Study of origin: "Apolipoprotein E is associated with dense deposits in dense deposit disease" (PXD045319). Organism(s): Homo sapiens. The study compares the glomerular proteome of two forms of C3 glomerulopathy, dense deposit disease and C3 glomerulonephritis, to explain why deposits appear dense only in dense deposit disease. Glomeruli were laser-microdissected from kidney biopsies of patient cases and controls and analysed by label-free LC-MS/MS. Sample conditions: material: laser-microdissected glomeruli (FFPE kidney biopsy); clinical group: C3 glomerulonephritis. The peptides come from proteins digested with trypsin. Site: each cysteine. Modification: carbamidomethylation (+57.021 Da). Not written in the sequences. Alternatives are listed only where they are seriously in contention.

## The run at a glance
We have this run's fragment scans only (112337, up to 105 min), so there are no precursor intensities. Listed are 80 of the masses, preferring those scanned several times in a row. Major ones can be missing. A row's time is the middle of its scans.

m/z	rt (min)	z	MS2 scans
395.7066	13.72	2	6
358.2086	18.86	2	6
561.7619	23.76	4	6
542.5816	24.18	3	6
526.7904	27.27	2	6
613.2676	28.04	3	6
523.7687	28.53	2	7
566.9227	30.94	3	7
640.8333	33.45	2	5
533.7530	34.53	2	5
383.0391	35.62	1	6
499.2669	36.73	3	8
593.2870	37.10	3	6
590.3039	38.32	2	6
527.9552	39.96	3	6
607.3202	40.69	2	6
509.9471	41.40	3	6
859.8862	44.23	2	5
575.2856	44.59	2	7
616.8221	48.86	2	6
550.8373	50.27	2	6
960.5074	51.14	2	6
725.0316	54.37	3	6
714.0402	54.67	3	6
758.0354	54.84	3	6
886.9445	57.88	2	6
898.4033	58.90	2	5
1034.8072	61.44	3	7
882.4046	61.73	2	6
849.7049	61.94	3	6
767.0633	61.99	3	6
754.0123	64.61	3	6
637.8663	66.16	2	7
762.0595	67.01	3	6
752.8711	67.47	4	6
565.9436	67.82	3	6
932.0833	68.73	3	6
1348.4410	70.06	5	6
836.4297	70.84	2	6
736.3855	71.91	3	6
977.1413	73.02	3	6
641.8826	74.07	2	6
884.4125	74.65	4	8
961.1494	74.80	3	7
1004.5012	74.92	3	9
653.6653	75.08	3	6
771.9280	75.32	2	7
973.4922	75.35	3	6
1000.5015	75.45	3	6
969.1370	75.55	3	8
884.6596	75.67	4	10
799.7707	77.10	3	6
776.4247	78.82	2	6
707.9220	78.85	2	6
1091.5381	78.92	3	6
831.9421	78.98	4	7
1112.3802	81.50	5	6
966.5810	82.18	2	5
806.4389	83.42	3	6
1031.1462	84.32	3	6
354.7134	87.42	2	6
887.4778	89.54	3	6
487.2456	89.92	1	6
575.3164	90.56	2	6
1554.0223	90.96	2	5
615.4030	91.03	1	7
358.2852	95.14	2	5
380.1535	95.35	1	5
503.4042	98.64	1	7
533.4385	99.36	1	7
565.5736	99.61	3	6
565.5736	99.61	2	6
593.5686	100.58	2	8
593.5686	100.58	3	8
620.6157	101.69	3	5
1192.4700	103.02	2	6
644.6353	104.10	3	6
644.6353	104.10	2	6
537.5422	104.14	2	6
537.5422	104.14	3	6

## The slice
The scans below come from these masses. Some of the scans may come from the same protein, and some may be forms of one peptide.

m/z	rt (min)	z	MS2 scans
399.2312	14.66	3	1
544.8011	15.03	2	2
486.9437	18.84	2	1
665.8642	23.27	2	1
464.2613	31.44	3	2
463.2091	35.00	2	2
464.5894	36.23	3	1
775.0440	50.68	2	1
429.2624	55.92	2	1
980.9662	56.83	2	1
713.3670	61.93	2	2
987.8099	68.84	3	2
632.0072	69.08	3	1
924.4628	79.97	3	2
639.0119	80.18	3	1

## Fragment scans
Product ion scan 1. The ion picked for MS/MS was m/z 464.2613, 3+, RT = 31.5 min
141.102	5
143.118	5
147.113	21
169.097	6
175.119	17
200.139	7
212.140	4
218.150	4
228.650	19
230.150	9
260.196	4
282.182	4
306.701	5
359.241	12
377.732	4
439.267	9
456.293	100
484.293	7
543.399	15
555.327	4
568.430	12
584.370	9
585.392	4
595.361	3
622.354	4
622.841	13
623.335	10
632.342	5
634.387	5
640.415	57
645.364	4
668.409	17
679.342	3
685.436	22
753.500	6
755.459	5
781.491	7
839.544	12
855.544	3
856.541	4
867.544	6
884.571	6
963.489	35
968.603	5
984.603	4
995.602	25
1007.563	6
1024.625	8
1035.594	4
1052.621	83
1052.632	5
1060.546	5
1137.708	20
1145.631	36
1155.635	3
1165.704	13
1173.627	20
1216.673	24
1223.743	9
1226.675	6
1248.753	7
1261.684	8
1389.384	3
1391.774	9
Candidate: FAGRNFRNPLAK (high)
Source protein: Alpha-enolase (ENO1, P06733)
Fragment assignments: 147.113 [y1+], 200.139 [y2-H2O+], 218.150 [y2+], 622.354 [y11++], 622.841 [b11++], 963.489 [b8+], 1060.546 [b9+], 1145.631 [a10+], 1173.627 [b10+]

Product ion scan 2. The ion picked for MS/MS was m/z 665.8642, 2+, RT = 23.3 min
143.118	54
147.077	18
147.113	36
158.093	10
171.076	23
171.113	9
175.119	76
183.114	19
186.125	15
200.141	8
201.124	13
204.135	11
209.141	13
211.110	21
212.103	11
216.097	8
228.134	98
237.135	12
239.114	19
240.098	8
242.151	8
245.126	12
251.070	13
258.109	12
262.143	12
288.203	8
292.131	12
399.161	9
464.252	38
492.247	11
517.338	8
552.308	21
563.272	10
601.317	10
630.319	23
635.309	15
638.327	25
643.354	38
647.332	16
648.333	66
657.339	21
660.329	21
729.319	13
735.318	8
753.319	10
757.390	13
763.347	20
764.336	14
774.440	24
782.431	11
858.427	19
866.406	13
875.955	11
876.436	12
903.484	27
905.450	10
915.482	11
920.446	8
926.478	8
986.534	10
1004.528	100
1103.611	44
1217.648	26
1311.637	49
Candidate: LNVTEQEK(me)IDK (high)
Source protein: Alpha-enolase (ENO1, P06733)
Fragment assignments: 147.113 [y1+], 200.141 [a2+], 211.110 [b2-NH3+], 228.134 [b2+], 262.143 [y2+], 517.338 [y4+], 552.308 [y9++], 657.339 [precursor-NH3++], 774.440 [y6+], 903.484 [y7+], 986.534 [y8-H2O+], 1004.528 [y8+], 1103.611 [y9+], 1217.648 [y10+]

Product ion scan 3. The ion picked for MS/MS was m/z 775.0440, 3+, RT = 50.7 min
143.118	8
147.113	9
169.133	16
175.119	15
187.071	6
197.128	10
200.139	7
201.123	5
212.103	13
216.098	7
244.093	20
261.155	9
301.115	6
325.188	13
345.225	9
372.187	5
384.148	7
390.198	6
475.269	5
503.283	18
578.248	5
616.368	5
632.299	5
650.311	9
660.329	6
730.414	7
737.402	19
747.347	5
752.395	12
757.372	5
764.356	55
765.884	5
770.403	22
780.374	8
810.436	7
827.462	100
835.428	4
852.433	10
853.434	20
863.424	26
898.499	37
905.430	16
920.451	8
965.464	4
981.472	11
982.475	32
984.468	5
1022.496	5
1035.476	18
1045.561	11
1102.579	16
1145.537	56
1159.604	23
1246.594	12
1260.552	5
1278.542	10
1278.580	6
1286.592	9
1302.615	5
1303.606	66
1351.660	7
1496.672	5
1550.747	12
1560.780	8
Candidate: YGK(me)DATNVGDEGGFAPNILENK (moderate); YGKD(me)ATNVGDEGGFAPNILENK (very low)
Source protein: Alpha-enolase (ENO1, P06733)
Fragment assignments for the first candidate: 147.113 [y1+], 187.071 [internal DA], 200.139 [internal GK(me)], 212.103 [internal PN], 216.098 [internal TN], 244.093 [internal EN], 261.155 [y2+], 325.188 [internal PNI], 372.187 [y3-H2O+], 390.198 [y3+], 503.283 [y4+], 616.368 [y5+], 632.299 [b6-H2O+], 650.311 [b6+], 730.414 [y6+], 764.356 [b7+], 780.374 [y15++], 810.436 [y7-NH3+], 827.462 [y7+], 835.428 [a8+], 863.424 [b8+], 898.499 [y8+], 920.451 [b9+], 1035.476 [b10+], 1045.561 [y9+], 1102.579 [y10+], 1159.604 [y11+], 1260.552 [b13-H2O+], 1278.542 [b13+], 1496.672 [b15+]

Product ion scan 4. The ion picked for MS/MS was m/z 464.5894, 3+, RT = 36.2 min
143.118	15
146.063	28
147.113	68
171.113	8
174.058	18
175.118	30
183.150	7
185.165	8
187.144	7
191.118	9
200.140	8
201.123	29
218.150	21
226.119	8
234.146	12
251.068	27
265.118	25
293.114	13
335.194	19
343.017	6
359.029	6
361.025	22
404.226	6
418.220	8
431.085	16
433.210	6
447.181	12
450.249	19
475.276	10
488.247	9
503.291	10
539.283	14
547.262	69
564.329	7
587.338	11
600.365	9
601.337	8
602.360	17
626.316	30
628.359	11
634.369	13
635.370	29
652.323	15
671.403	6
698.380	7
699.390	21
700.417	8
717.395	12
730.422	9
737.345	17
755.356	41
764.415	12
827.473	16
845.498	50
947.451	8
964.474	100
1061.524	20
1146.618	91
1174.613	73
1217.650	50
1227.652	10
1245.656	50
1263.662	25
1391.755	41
Against scan 1, this peptide measures about 0.98 Da heavier. The peaks in common include scan 1's y1+ and y2+. Moved by the same mass: scan 1's b8+ to 964.474, b9+ to 1061.524, b10+ to 1174.613.
Candidate: FAGRN(deam)FRNPLAK (high)
Source protein: Alpha-enolase (ENO1, P06733)
Fragment assignments: 147.113 [y1+], 191.118 [a2+], 200.140 [y2-H2O+], 201.123 [y2-NH3+], 218.150 [y2+], 418.220 [internal FRN], 547.262 [b5+], 845.498 [y7+], 947.451 [b8-NH3+], 964.474 [b8+], 1061.524 [b9+], 1146.618 [a10+], 1174.613 [b10+], 1217.650 [a11+], 1245.656 [b11+], 1391.755 [precursor+]

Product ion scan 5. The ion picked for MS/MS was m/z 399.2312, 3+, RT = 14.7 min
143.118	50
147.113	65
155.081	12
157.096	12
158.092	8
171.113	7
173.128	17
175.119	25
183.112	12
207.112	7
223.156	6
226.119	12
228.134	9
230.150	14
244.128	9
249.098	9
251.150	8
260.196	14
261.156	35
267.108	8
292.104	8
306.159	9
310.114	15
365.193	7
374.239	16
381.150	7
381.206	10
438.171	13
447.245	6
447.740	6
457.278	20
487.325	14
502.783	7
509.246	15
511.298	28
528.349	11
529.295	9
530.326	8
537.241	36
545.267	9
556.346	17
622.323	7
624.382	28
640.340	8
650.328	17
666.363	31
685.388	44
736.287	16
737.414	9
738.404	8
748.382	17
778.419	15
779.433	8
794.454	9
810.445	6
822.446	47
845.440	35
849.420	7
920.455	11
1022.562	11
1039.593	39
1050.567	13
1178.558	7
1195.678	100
Candidate: GVSK(me)AVEHINK (high)
Source protein: Alpha-enolase (ENO1, P06733)
Fragment assignments: 147.113 [y1+], 157.096 [b2+], 226.119 [b3-H2O+], 244.128 [b3+], 261.156 [y2+], 365.193 [internal HIN], 374.239 [y3+], 457.278 [b5+], 511.298 [y4+], 528.349 [a6+], 556.346 [b6+], 622.323 [y5-H2O+], 640.340 [y5+], 685.388 [b7+], 794.454 [a8+], 810.445 [y7+], 822.446 [b8+], 1022.562 [y9-NH3+], 1039.593 [y9+], 1195.678 [precursor+]

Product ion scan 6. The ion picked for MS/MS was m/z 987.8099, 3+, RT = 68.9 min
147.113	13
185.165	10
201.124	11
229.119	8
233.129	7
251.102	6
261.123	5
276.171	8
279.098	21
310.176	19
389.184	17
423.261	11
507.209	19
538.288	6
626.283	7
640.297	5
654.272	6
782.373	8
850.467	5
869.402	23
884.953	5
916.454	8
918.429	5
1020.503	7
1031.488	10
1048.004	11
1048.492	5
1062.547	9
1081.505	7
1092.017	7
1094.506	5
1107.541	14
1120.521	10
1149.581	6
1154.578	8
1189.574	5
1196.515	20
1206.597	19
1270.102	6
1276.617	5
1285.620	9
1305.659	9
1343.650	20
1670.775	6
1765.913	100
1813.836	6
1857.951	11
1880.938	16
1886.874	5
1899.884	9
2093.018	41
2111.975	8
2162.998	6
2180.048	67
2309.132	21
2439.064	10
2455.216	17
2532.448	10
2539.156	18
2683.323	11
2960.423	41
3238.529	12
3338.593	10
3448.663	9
Candidate: YDLDFKSPDDPSRYISPDQLADLYK (very high)
Source protein: Alpha-enolase (ENO1, P06733)
Fragment assignments: 147.113 [y1+], 201.124 [internal IS], 229.119 [internal DL], 251.102 [a2+], 276.171 [internal FK], 279.098 [b2+], 310.176 [y2+], 423.261 [y3+], 507.209 [b4+], 538.288 [y4+], 626.283 [a5+], 640.297 [internal PDQLAD], 654.272 [b5+], 782.373 [b6+], 850.467 [y7+], 869.402 [b7+], 1062.547 [y9+], 1120.521 [b19++], 1149.581 [y10+], 1154.578 [y20++], 1196.515 [b10+], 1276.617 [y22-H2O++], 1285.620 [y22++], 1765.913 [y15+], 1880.938 [y16+], 1899.884 [b16+], 2093.018 [y18+], 2111.975 [b18+], 2180.048 [y19+], 2455.216 [y21+], 2539.156 [b22+], 2683.323 [y23+]

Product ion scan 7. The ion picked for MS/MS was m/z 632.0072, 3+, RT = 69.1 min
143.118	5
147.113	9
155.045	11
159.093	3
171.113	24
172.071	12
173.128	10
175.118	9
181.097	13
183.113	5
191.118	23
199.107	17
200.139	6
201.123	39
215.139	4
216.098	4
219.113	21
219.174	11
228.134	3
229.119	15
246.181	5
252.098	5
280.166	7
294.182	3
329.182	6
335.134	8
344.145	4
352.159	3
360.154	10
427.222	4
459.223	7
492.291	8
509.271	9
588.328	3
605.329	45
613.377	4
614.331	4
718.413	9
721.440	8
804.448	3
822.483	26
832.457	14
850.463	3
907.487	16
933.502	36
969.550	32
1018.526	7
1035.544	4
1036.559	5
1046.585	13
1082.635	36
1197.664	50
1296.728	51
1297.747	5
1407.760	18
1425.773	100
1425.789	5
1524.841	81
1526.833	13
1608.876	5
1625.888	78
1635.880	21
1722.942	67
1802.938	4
Candidate: GNPTVEVDLFTSK(me)GLFR (high)
Source protein: Alpha-enolase (ENO1, P06733)
Fragment assignments: 143.118 [internal GL-CO], 155.045 [b2-NH3+], 171.113 [internal GL], 172.071 [b2+], 173.128 [internal TV-CO], 175.118 [y1+], 181.097 [internal PT-H2O], 183.113 [internal TV-H2O], 199.107 [internal PT], 200.139 [internal K(me)G], 201.123 [internal TV], 229.119 [internal VE], 252.098 [b3-NH3+], 344.145 [internal EVD], 352.159 [b4-H2O+], 492.291 [y4+], 721.440 [y6+], 804.448 [y14-H2O++], 822.483 [y7+], 969.550 [y8+], 1082.635 [y9+], 1197.664 [y10+], 1296.728 [y11+], 1407.760 [y12-H2O+], 1425.773 [y12+], 1524.841 [y13+], 1625.888 [y14+], 1722.942 [y15+]

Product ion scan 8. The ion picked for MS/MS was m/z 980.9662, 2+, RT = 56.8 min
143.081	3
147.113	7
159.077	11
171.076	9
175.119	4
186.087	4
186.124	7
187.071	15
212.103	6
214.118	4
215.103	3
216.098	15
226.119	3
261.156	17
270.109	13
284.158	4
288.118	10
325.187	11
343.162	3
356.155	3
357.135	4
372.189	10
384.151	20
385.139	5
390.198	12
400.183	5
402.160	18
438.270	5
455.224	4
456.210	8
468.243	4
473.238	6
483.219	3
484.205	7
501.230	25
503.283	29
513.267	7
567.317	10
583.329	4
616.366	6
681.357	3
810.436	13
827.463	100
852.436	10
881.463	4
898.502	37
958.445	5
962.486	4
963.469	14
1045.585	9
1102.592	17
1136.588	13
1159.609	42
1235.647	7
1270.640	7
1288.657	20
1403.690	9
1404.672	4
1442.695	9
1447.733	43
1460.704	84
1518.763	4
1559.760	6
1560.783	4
Candidate: DATNVGDEGGFAPNILENK (very high)
Source protein: Alpha-enolase (ENO1, P06733)
Fragment assignments: 147.113 [y1+], 159.077 [a2+], 186.124 [internal NV-CO], 187.071 [b2+], 212.103 [internal PN], 214.118 [internal NV], 216.098 [internal TN], 261.156 [y2+], 270.109 [b3-H2O+], 288.118 [b3+], 325.187 [internal PNI], 372.189 [y3-H2O+], 384.151 [b4-H2O+], 385.139 [b4-NH3+], 390.198 [y3+], 402.160 [b4+], 438.270 [internal PNIL], 473.238 [a5+], 483.219 [b5-H2O+], 484.205 [b5-NH3+], 501.230 [b5+], 503.283 [y4+], 567.317 [internal PNILE], 616.366 [y5+], 681.357 [internal PNILEN], 810.436 [y7-NH3+], 827.463 [y7+], 898.502 [y8+], 1102.592 [y10+], 1159.609 [y11+], 1270.640 [y12-H2O+], 1288.657 [y12+], 1403.690 [y13+], 1442.695 [y14-H2O+], 1460.704 [y14+], 1559.760 [y15+]

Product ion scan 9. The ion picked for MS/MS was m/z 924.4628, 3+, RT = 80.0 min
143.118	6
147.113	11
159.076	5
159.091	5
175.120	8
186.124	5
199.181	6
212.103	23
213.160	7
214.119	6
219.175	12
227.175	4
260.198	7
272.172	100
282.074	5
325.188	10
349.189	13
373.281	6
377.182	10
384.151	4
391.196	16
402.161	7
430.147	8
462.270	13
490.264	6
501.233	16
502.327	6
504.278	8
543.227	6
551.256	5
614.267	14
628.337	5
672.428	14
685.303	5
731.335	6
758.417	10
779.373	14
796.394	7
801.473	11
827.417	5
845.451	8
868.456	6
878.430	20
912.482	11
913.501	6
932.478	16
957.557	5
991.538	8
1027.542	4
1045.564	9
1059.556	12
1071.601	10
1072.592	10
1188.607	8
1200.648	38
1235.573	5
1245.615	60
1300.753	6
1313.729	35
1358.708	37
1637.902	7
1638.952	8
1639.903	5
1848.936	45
Compared with scan 8, this peptide measures about 810.45 Da heavier. Recurring here: that scan's b4+, b5+ and y1+. Shifted by that mass: scan 8's y2+ to 1071.601 (y9+ here), y3+ to 1200.648 (y10+ here), y4+ to 1313.729 (y11+ here), y7+ to 1637.902 (y14+ here).
Candidate: DATNVGDEGGFAPNILENK(fo)EGLELLK (high)
Source protein: Alpha-enolase (ENO1, P06733)
Fragment assignments: 147.113 [y1+], 159.076 [a2+], 260.198 [y2+], 325.188 [internal PNI], 373.281 [y3+], 384.151 [b4-H2O+], 402.161 [b4+], 501.233 [b5+], 502.327 [y4+], 672.428 [y6+], 801.473 [y7+], 957.557 [y8+], 1071.601 [y9+], 1200.648 [y10+], 1313.729 [y11+], 1637.902 [y14+]

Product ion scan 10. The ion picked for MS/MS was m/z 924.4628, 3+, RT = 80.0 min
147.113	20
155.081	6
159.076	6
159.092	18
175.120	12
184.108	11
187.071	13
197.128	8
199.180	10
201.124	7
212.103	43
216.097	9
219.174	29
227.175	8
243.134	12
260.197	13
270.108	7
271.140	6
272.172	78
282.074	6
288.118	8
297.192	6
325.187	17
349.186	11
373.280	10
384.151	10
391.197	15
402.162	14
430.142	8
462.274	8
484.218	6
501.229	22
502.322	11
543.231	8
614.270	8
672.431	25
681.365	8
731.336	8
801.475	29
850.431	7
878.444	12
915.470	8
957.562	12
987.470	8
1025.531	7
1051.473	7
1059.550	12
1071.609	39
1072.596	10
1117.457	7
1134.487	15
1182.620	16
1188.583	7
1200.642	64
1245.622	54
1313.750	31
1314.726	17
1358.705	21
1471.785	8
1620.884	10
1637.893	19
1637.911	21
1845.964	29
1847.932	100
The same precursor as scan 9 and at about the same time. Shared peaks include that scan's y4+, y6+, y7+, y8+, y9+, y10+, y11+ and y14+.
Candidate: DATNVGDEGGFAPNILENK(fo)EGLELLK (high)
Source protein: Alpha-enolase (ENO1, P06733)
Fragment assignments: 147.113 [y1+], 159.076 [a2+], 187.071 [b2+], 260.197 [y2+], 270.108 [b3-H2O+], 271.140 [internal NVG], 288.118 [b3+], 325.187 [internal PNI], 373.280 [y3+], 384.151 [b4-H2O+], 402.162 [b4+], 501.229 [b5+], 502.322 [y4+], 672.431 [y6+], 801.475 [y7+], 957.562 [y8+], 1071.609 [y9+], 1117.457 [b12-NH3+], 1134.487 [b12+], 1182.620 [y10-H2O+], 1200.642 [y10+], 1313.750 [y11+], 1620.884 [y14-NH3+], 1637.911 [y14+]

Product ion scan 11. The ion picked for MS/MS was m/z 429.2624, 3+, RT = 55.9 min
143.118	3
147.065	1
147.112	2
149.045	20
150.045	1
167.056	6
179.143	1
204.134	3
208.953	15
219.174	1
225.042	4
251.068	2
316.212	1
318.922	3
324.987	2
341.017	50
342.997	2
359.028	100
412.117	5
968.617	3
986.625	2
Candidate: EGLELLK(me)TAIGK (very low)
Source protein: Alpha-enolase (ENO1, P06733), if the peptide is right
Fragment assignments: 147.112 [y1+], 204.134 [y2+], 316.212 [y6++], 968.617 [y9-H2O+], 986.625 [y9+]

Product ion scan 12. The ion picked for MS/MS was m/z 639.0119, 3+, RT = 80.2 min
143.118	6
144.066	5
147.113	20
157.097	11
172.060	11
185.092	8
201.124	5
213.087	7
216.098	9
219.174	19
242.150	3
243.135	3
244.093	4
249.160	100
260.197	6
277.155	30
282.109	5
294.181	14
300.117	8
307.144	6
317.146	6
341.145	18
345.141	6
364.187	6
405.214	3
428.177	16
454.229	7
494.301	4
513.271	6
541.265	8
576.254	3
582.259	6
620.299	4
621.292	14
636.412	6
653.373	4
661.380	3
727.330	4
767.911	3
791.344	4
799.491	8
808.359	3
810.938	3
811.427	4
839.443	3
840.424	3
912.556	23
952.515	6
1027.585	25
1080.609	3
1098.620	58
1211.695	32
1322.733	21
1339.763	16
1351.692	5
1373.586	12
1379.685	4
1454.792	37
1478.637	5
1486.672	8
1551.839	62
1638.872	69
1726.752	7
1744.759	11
Candidate: YISPDQLADLYK(me)SFIK (high)
Source protein: Alpha-enolase (ENO1, P06733)
Fragment assignments: 147.113 [y1+], 157.097 [internal SP-CO], 185.092 [internal SP], 201.124 [internal IS], 213.087 [internal PD], 216.098 [internal DQ-CO], 242.150 [internal QL], 244.093 [internal DQ], 249.160 [a2+], 260.197 [y2+], 277.155 [b2+], 282.109 [internal SPD-H2O], 300.117 [internal SPD], 341.145 [internal PDQ], 364.187 [b3+], 428.177 [internal SPDQ], 454.229 [internal PDQL], 494.301 [y4+], 636.412 [y5+], 661.380 [y11-H2O++], 767.911 [y13-NH3++], 810.938 [y14-H2O++], 811.427 [y14-NH3++], 912.556 [y7+], 1027.585 [y8+], 1080.609 [y9-H2O+], 1098.620 [y9+], 1211.695 [y10+], 1322.733 [y11-NH3+], 1339.763 [y11+], 1454.792 [y12+], 1551.839 [y13+], 1638.872 [y14+]

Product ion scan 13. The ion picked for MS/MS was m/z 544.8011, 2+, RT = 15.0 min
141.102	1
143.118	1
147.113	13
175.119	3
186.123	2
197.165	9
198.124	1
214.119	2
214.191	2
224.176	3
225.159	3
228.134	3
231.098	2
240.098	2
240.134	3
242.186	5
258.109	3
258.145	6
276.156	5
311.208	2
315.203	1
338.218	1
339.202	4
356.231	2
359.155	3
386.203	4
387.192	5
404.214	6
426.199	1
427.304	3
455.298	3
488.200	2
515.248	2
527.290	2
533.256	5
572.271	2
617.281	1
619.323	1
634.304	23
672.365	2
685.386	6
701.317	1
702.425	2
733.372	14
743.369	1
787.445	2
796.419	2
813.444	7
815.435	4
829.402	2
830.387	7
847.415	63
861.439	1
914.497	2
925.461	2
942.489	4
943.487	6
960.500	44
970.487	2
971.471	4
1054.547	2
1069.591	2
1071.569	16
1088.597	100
Candidate: KLNVTEQEK (very high)
Source protein: Alpha-enolase (ENO1, P06733)
Fragment assignments: 147.113 [y1+], 186.123 [internal NV-CO], 214.119 [internal NV], 214.191 [a2+], 224.176 [b2-H2O+], 225.159 [b2-NH3+], 228.134 [internal LN], 231.098 [internal TE], 240.098 [internal EQ-H2O], 242.186 [b2+], 258.109 [internal EQ], 258.145 [y2-H2O+], 276.156 [y2+], 338.218 [b3-H2O+], 339.202 [b3-NH3+], 356.231 [b3+], 359.155 [internal TEQ], 386.203 [y3-H2O+], 404.214 [y3+], 427.304 [a4+], 455.298 [b4+], 488.200 [internal TEQE], 515.248 [y4-H2O+], 533.256 [y4+], 617.281 [y5-NH3+], 634.304 [y5+], 685.386 [b6+], 733.372 [y6+], 796.419 [b7-NH3+], 813.444 [b7+], 829.402 [y7-H2O+], 830.387 [y7-NH3+], 847.415 [y7+], 914.497 [a8+], 925.461 [b8-NH3+], 942.489 [b8+], 960.500 [y8+], 1088.597 [precursor+]

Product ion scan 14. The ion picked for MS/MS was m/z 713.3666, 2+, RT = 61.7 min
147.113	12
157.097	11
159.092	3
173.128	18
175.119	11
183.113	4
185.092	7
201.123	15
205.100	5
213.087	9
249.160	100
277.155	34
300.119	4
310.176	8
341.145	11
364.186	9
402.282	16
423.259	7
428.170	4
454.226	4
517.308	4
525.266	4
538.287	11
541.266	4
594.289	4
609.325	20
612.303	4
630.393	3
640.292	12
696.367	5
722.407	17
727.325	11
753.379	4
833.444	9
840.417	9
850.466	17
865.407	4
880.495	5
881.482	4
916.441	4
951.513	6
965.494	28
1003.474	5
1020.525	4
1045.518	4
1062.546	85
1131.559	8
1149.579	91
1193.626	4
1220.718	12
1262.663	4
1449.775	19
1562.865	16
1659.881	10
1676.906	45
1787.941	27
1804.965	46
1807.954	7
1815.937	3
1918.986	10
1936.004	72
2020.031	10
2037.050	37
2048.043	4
Compared with scan 6, the neutral mass is about 1535.69 Da lighter. The peaks in common include that scan's y1+, y2+, y3+, y4+, y7+, y9+ and y10+. Moved by the same mass: that scan's b16+ to 364.186 (b3+ here), b22+ to 1003.474 (b9+ here).
Candidate: YISPDQLADLYK (very high)
Source protein: Alpha-enolase (ENO1, P06733)
Fragment assignments: 147.113 [y1+], 157.097 [internal SP-CO], 173.128 [internal IS-CO], 183.113 [internal IS-H2O], 185.092 [internal SP], 201.123 [internal IS], 213.087 [internal PD], 249.160 [a2+], 277.155 [b2+], 300.119 [internal SPD], 310.176 [y2+], 341.145 [internal PDQ], 364.186 [b3+], 423.259 [y3+], 454.226 [internal PDQL], 525.266 [internal PDQLA], 538.287 [y4+], 609.325 [y5+], 640.292 [internal PDQLAD], 722.407 [y6+], 833.444 [y7-NH3+], 850.466 [y7+], 965.494 [y8+], 1003.474 [b9+], 1045.518 [y9-NH3+], 1062.546 [y9+], 1131.559 [y10-H2O+], 1149.579 [y10+], 1262.663 [y11+]

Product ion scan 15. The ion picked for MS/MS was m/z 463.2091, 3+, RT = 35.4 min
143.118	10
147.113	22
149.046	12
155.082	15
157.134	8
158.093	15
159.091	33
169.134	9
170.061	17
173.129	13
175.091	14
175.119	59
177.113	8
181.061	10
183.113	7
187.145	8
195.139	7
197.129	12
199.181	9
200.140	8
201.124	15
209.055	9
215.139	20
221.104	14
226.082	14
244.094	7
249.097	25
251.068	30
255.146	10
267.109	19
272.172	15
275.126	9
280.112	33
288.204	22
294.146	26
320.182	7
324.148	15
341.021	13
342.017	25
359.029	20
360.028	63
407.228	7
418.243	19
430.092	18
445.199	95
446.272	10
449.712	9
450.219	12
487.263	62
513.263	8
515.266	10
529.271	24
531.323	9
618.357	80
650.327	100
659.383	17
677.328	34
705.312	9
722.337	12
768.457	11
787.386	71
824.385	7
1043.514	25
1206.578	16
Candidate: no peptide assigned

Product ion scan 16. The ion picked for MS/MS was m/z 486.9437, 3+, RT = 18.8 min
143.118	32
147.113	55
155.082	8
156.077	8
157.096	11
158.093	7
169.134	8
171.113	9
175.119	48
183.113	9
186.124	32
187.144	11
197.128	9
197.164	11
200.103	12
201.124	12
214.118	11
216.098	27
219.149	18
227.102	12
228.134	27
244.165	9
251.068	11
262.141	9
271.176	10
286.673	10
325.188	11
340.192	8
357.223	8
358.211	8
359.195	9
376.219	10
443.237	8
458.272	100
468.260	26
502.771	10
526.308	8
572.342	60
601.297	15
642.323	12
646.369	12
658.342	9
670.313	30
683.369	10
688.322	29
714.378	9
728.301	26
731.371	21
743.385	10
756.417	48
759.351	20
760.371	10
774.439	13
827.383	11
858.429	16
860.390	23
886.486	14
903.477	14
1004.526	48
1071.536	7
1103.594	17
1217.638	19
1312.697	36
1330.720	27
Against scan 2, this peptide measures about 128.10 Da heavier. Shared peaks include scan 2's y1+, y2+, y6+, y7+, y8+, y9+ and y10+.
Candidate: KLNVTEQEK(me)IDK (moderate); KLNVTEQE(me)KIDK (very low)
Source protein: Alpha-enolase (ENO1, P06733)
Fragment assignments for the first candidate: 147.113 [y1+], 219.149 [b4-H2O++], 262.141 [y2+], 443.237 [y7-H2O++], 502.771 [y8++], 756.417 [y6-H2O+], 774.439 [y6+], 903.477 [y7+], 1004.526 [y8+], 1103.594 [y9+], 1217.638 [y10+], 1330.720 [y11+]

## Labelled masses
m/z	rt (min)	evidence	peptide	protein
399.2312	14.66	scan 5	GVSK(me)AVEHINK	ENO1
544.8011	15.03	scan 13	KLNVTEQEK	ENO1
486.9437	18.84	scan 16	KLNVTEQEK(me)IDK (site uncertain)	ENO1
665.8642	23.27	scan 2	LNVTEQEK(me)IDK	ENO1
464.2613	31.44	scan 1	FAGRNFRNPLAK	ENO1
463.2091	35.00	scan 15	no label	-
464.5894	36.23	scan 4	FAGRN(deam)FRNPLAK	ENO1
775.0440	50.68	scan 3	YGK(me)DATNVGDEGGFAPNILENK (site uncertain)	ENO1
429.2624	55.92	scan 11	EGLELLK(me)TAIGK (only a guess)	ENO1, if the peptide is right
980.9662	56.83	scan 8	DATNVGDEGGFAPNILENK	ENO1
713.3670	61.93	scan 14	YISPDQLADLYK	ENO1
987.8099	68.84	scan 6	YDLDFKSPDDPSRYISPDQLADLYK	ENO1
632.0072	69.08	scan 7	GNPTVEVDLFTSK(me)GLFR	ENO1
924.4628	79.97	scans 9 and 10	DATNVGDEGGFAPNILENK(fo)EGLELLK	ENO1
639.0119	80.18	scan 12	YISPDQLADLYK(me)SFIK	ENO1

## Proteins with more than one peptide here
- Scans 1, 2, 3, 4, 5, 6, 7, 8, 9, 10, 12, 13, 14 and 16: 12 peptides of Alpha-enolase (ENO1, P06733). These scans cover residues 16-32, 61-71, 81-92, 200-228, 257-285 and 423-434 of its 434 residues. Scan 11 may belong here too.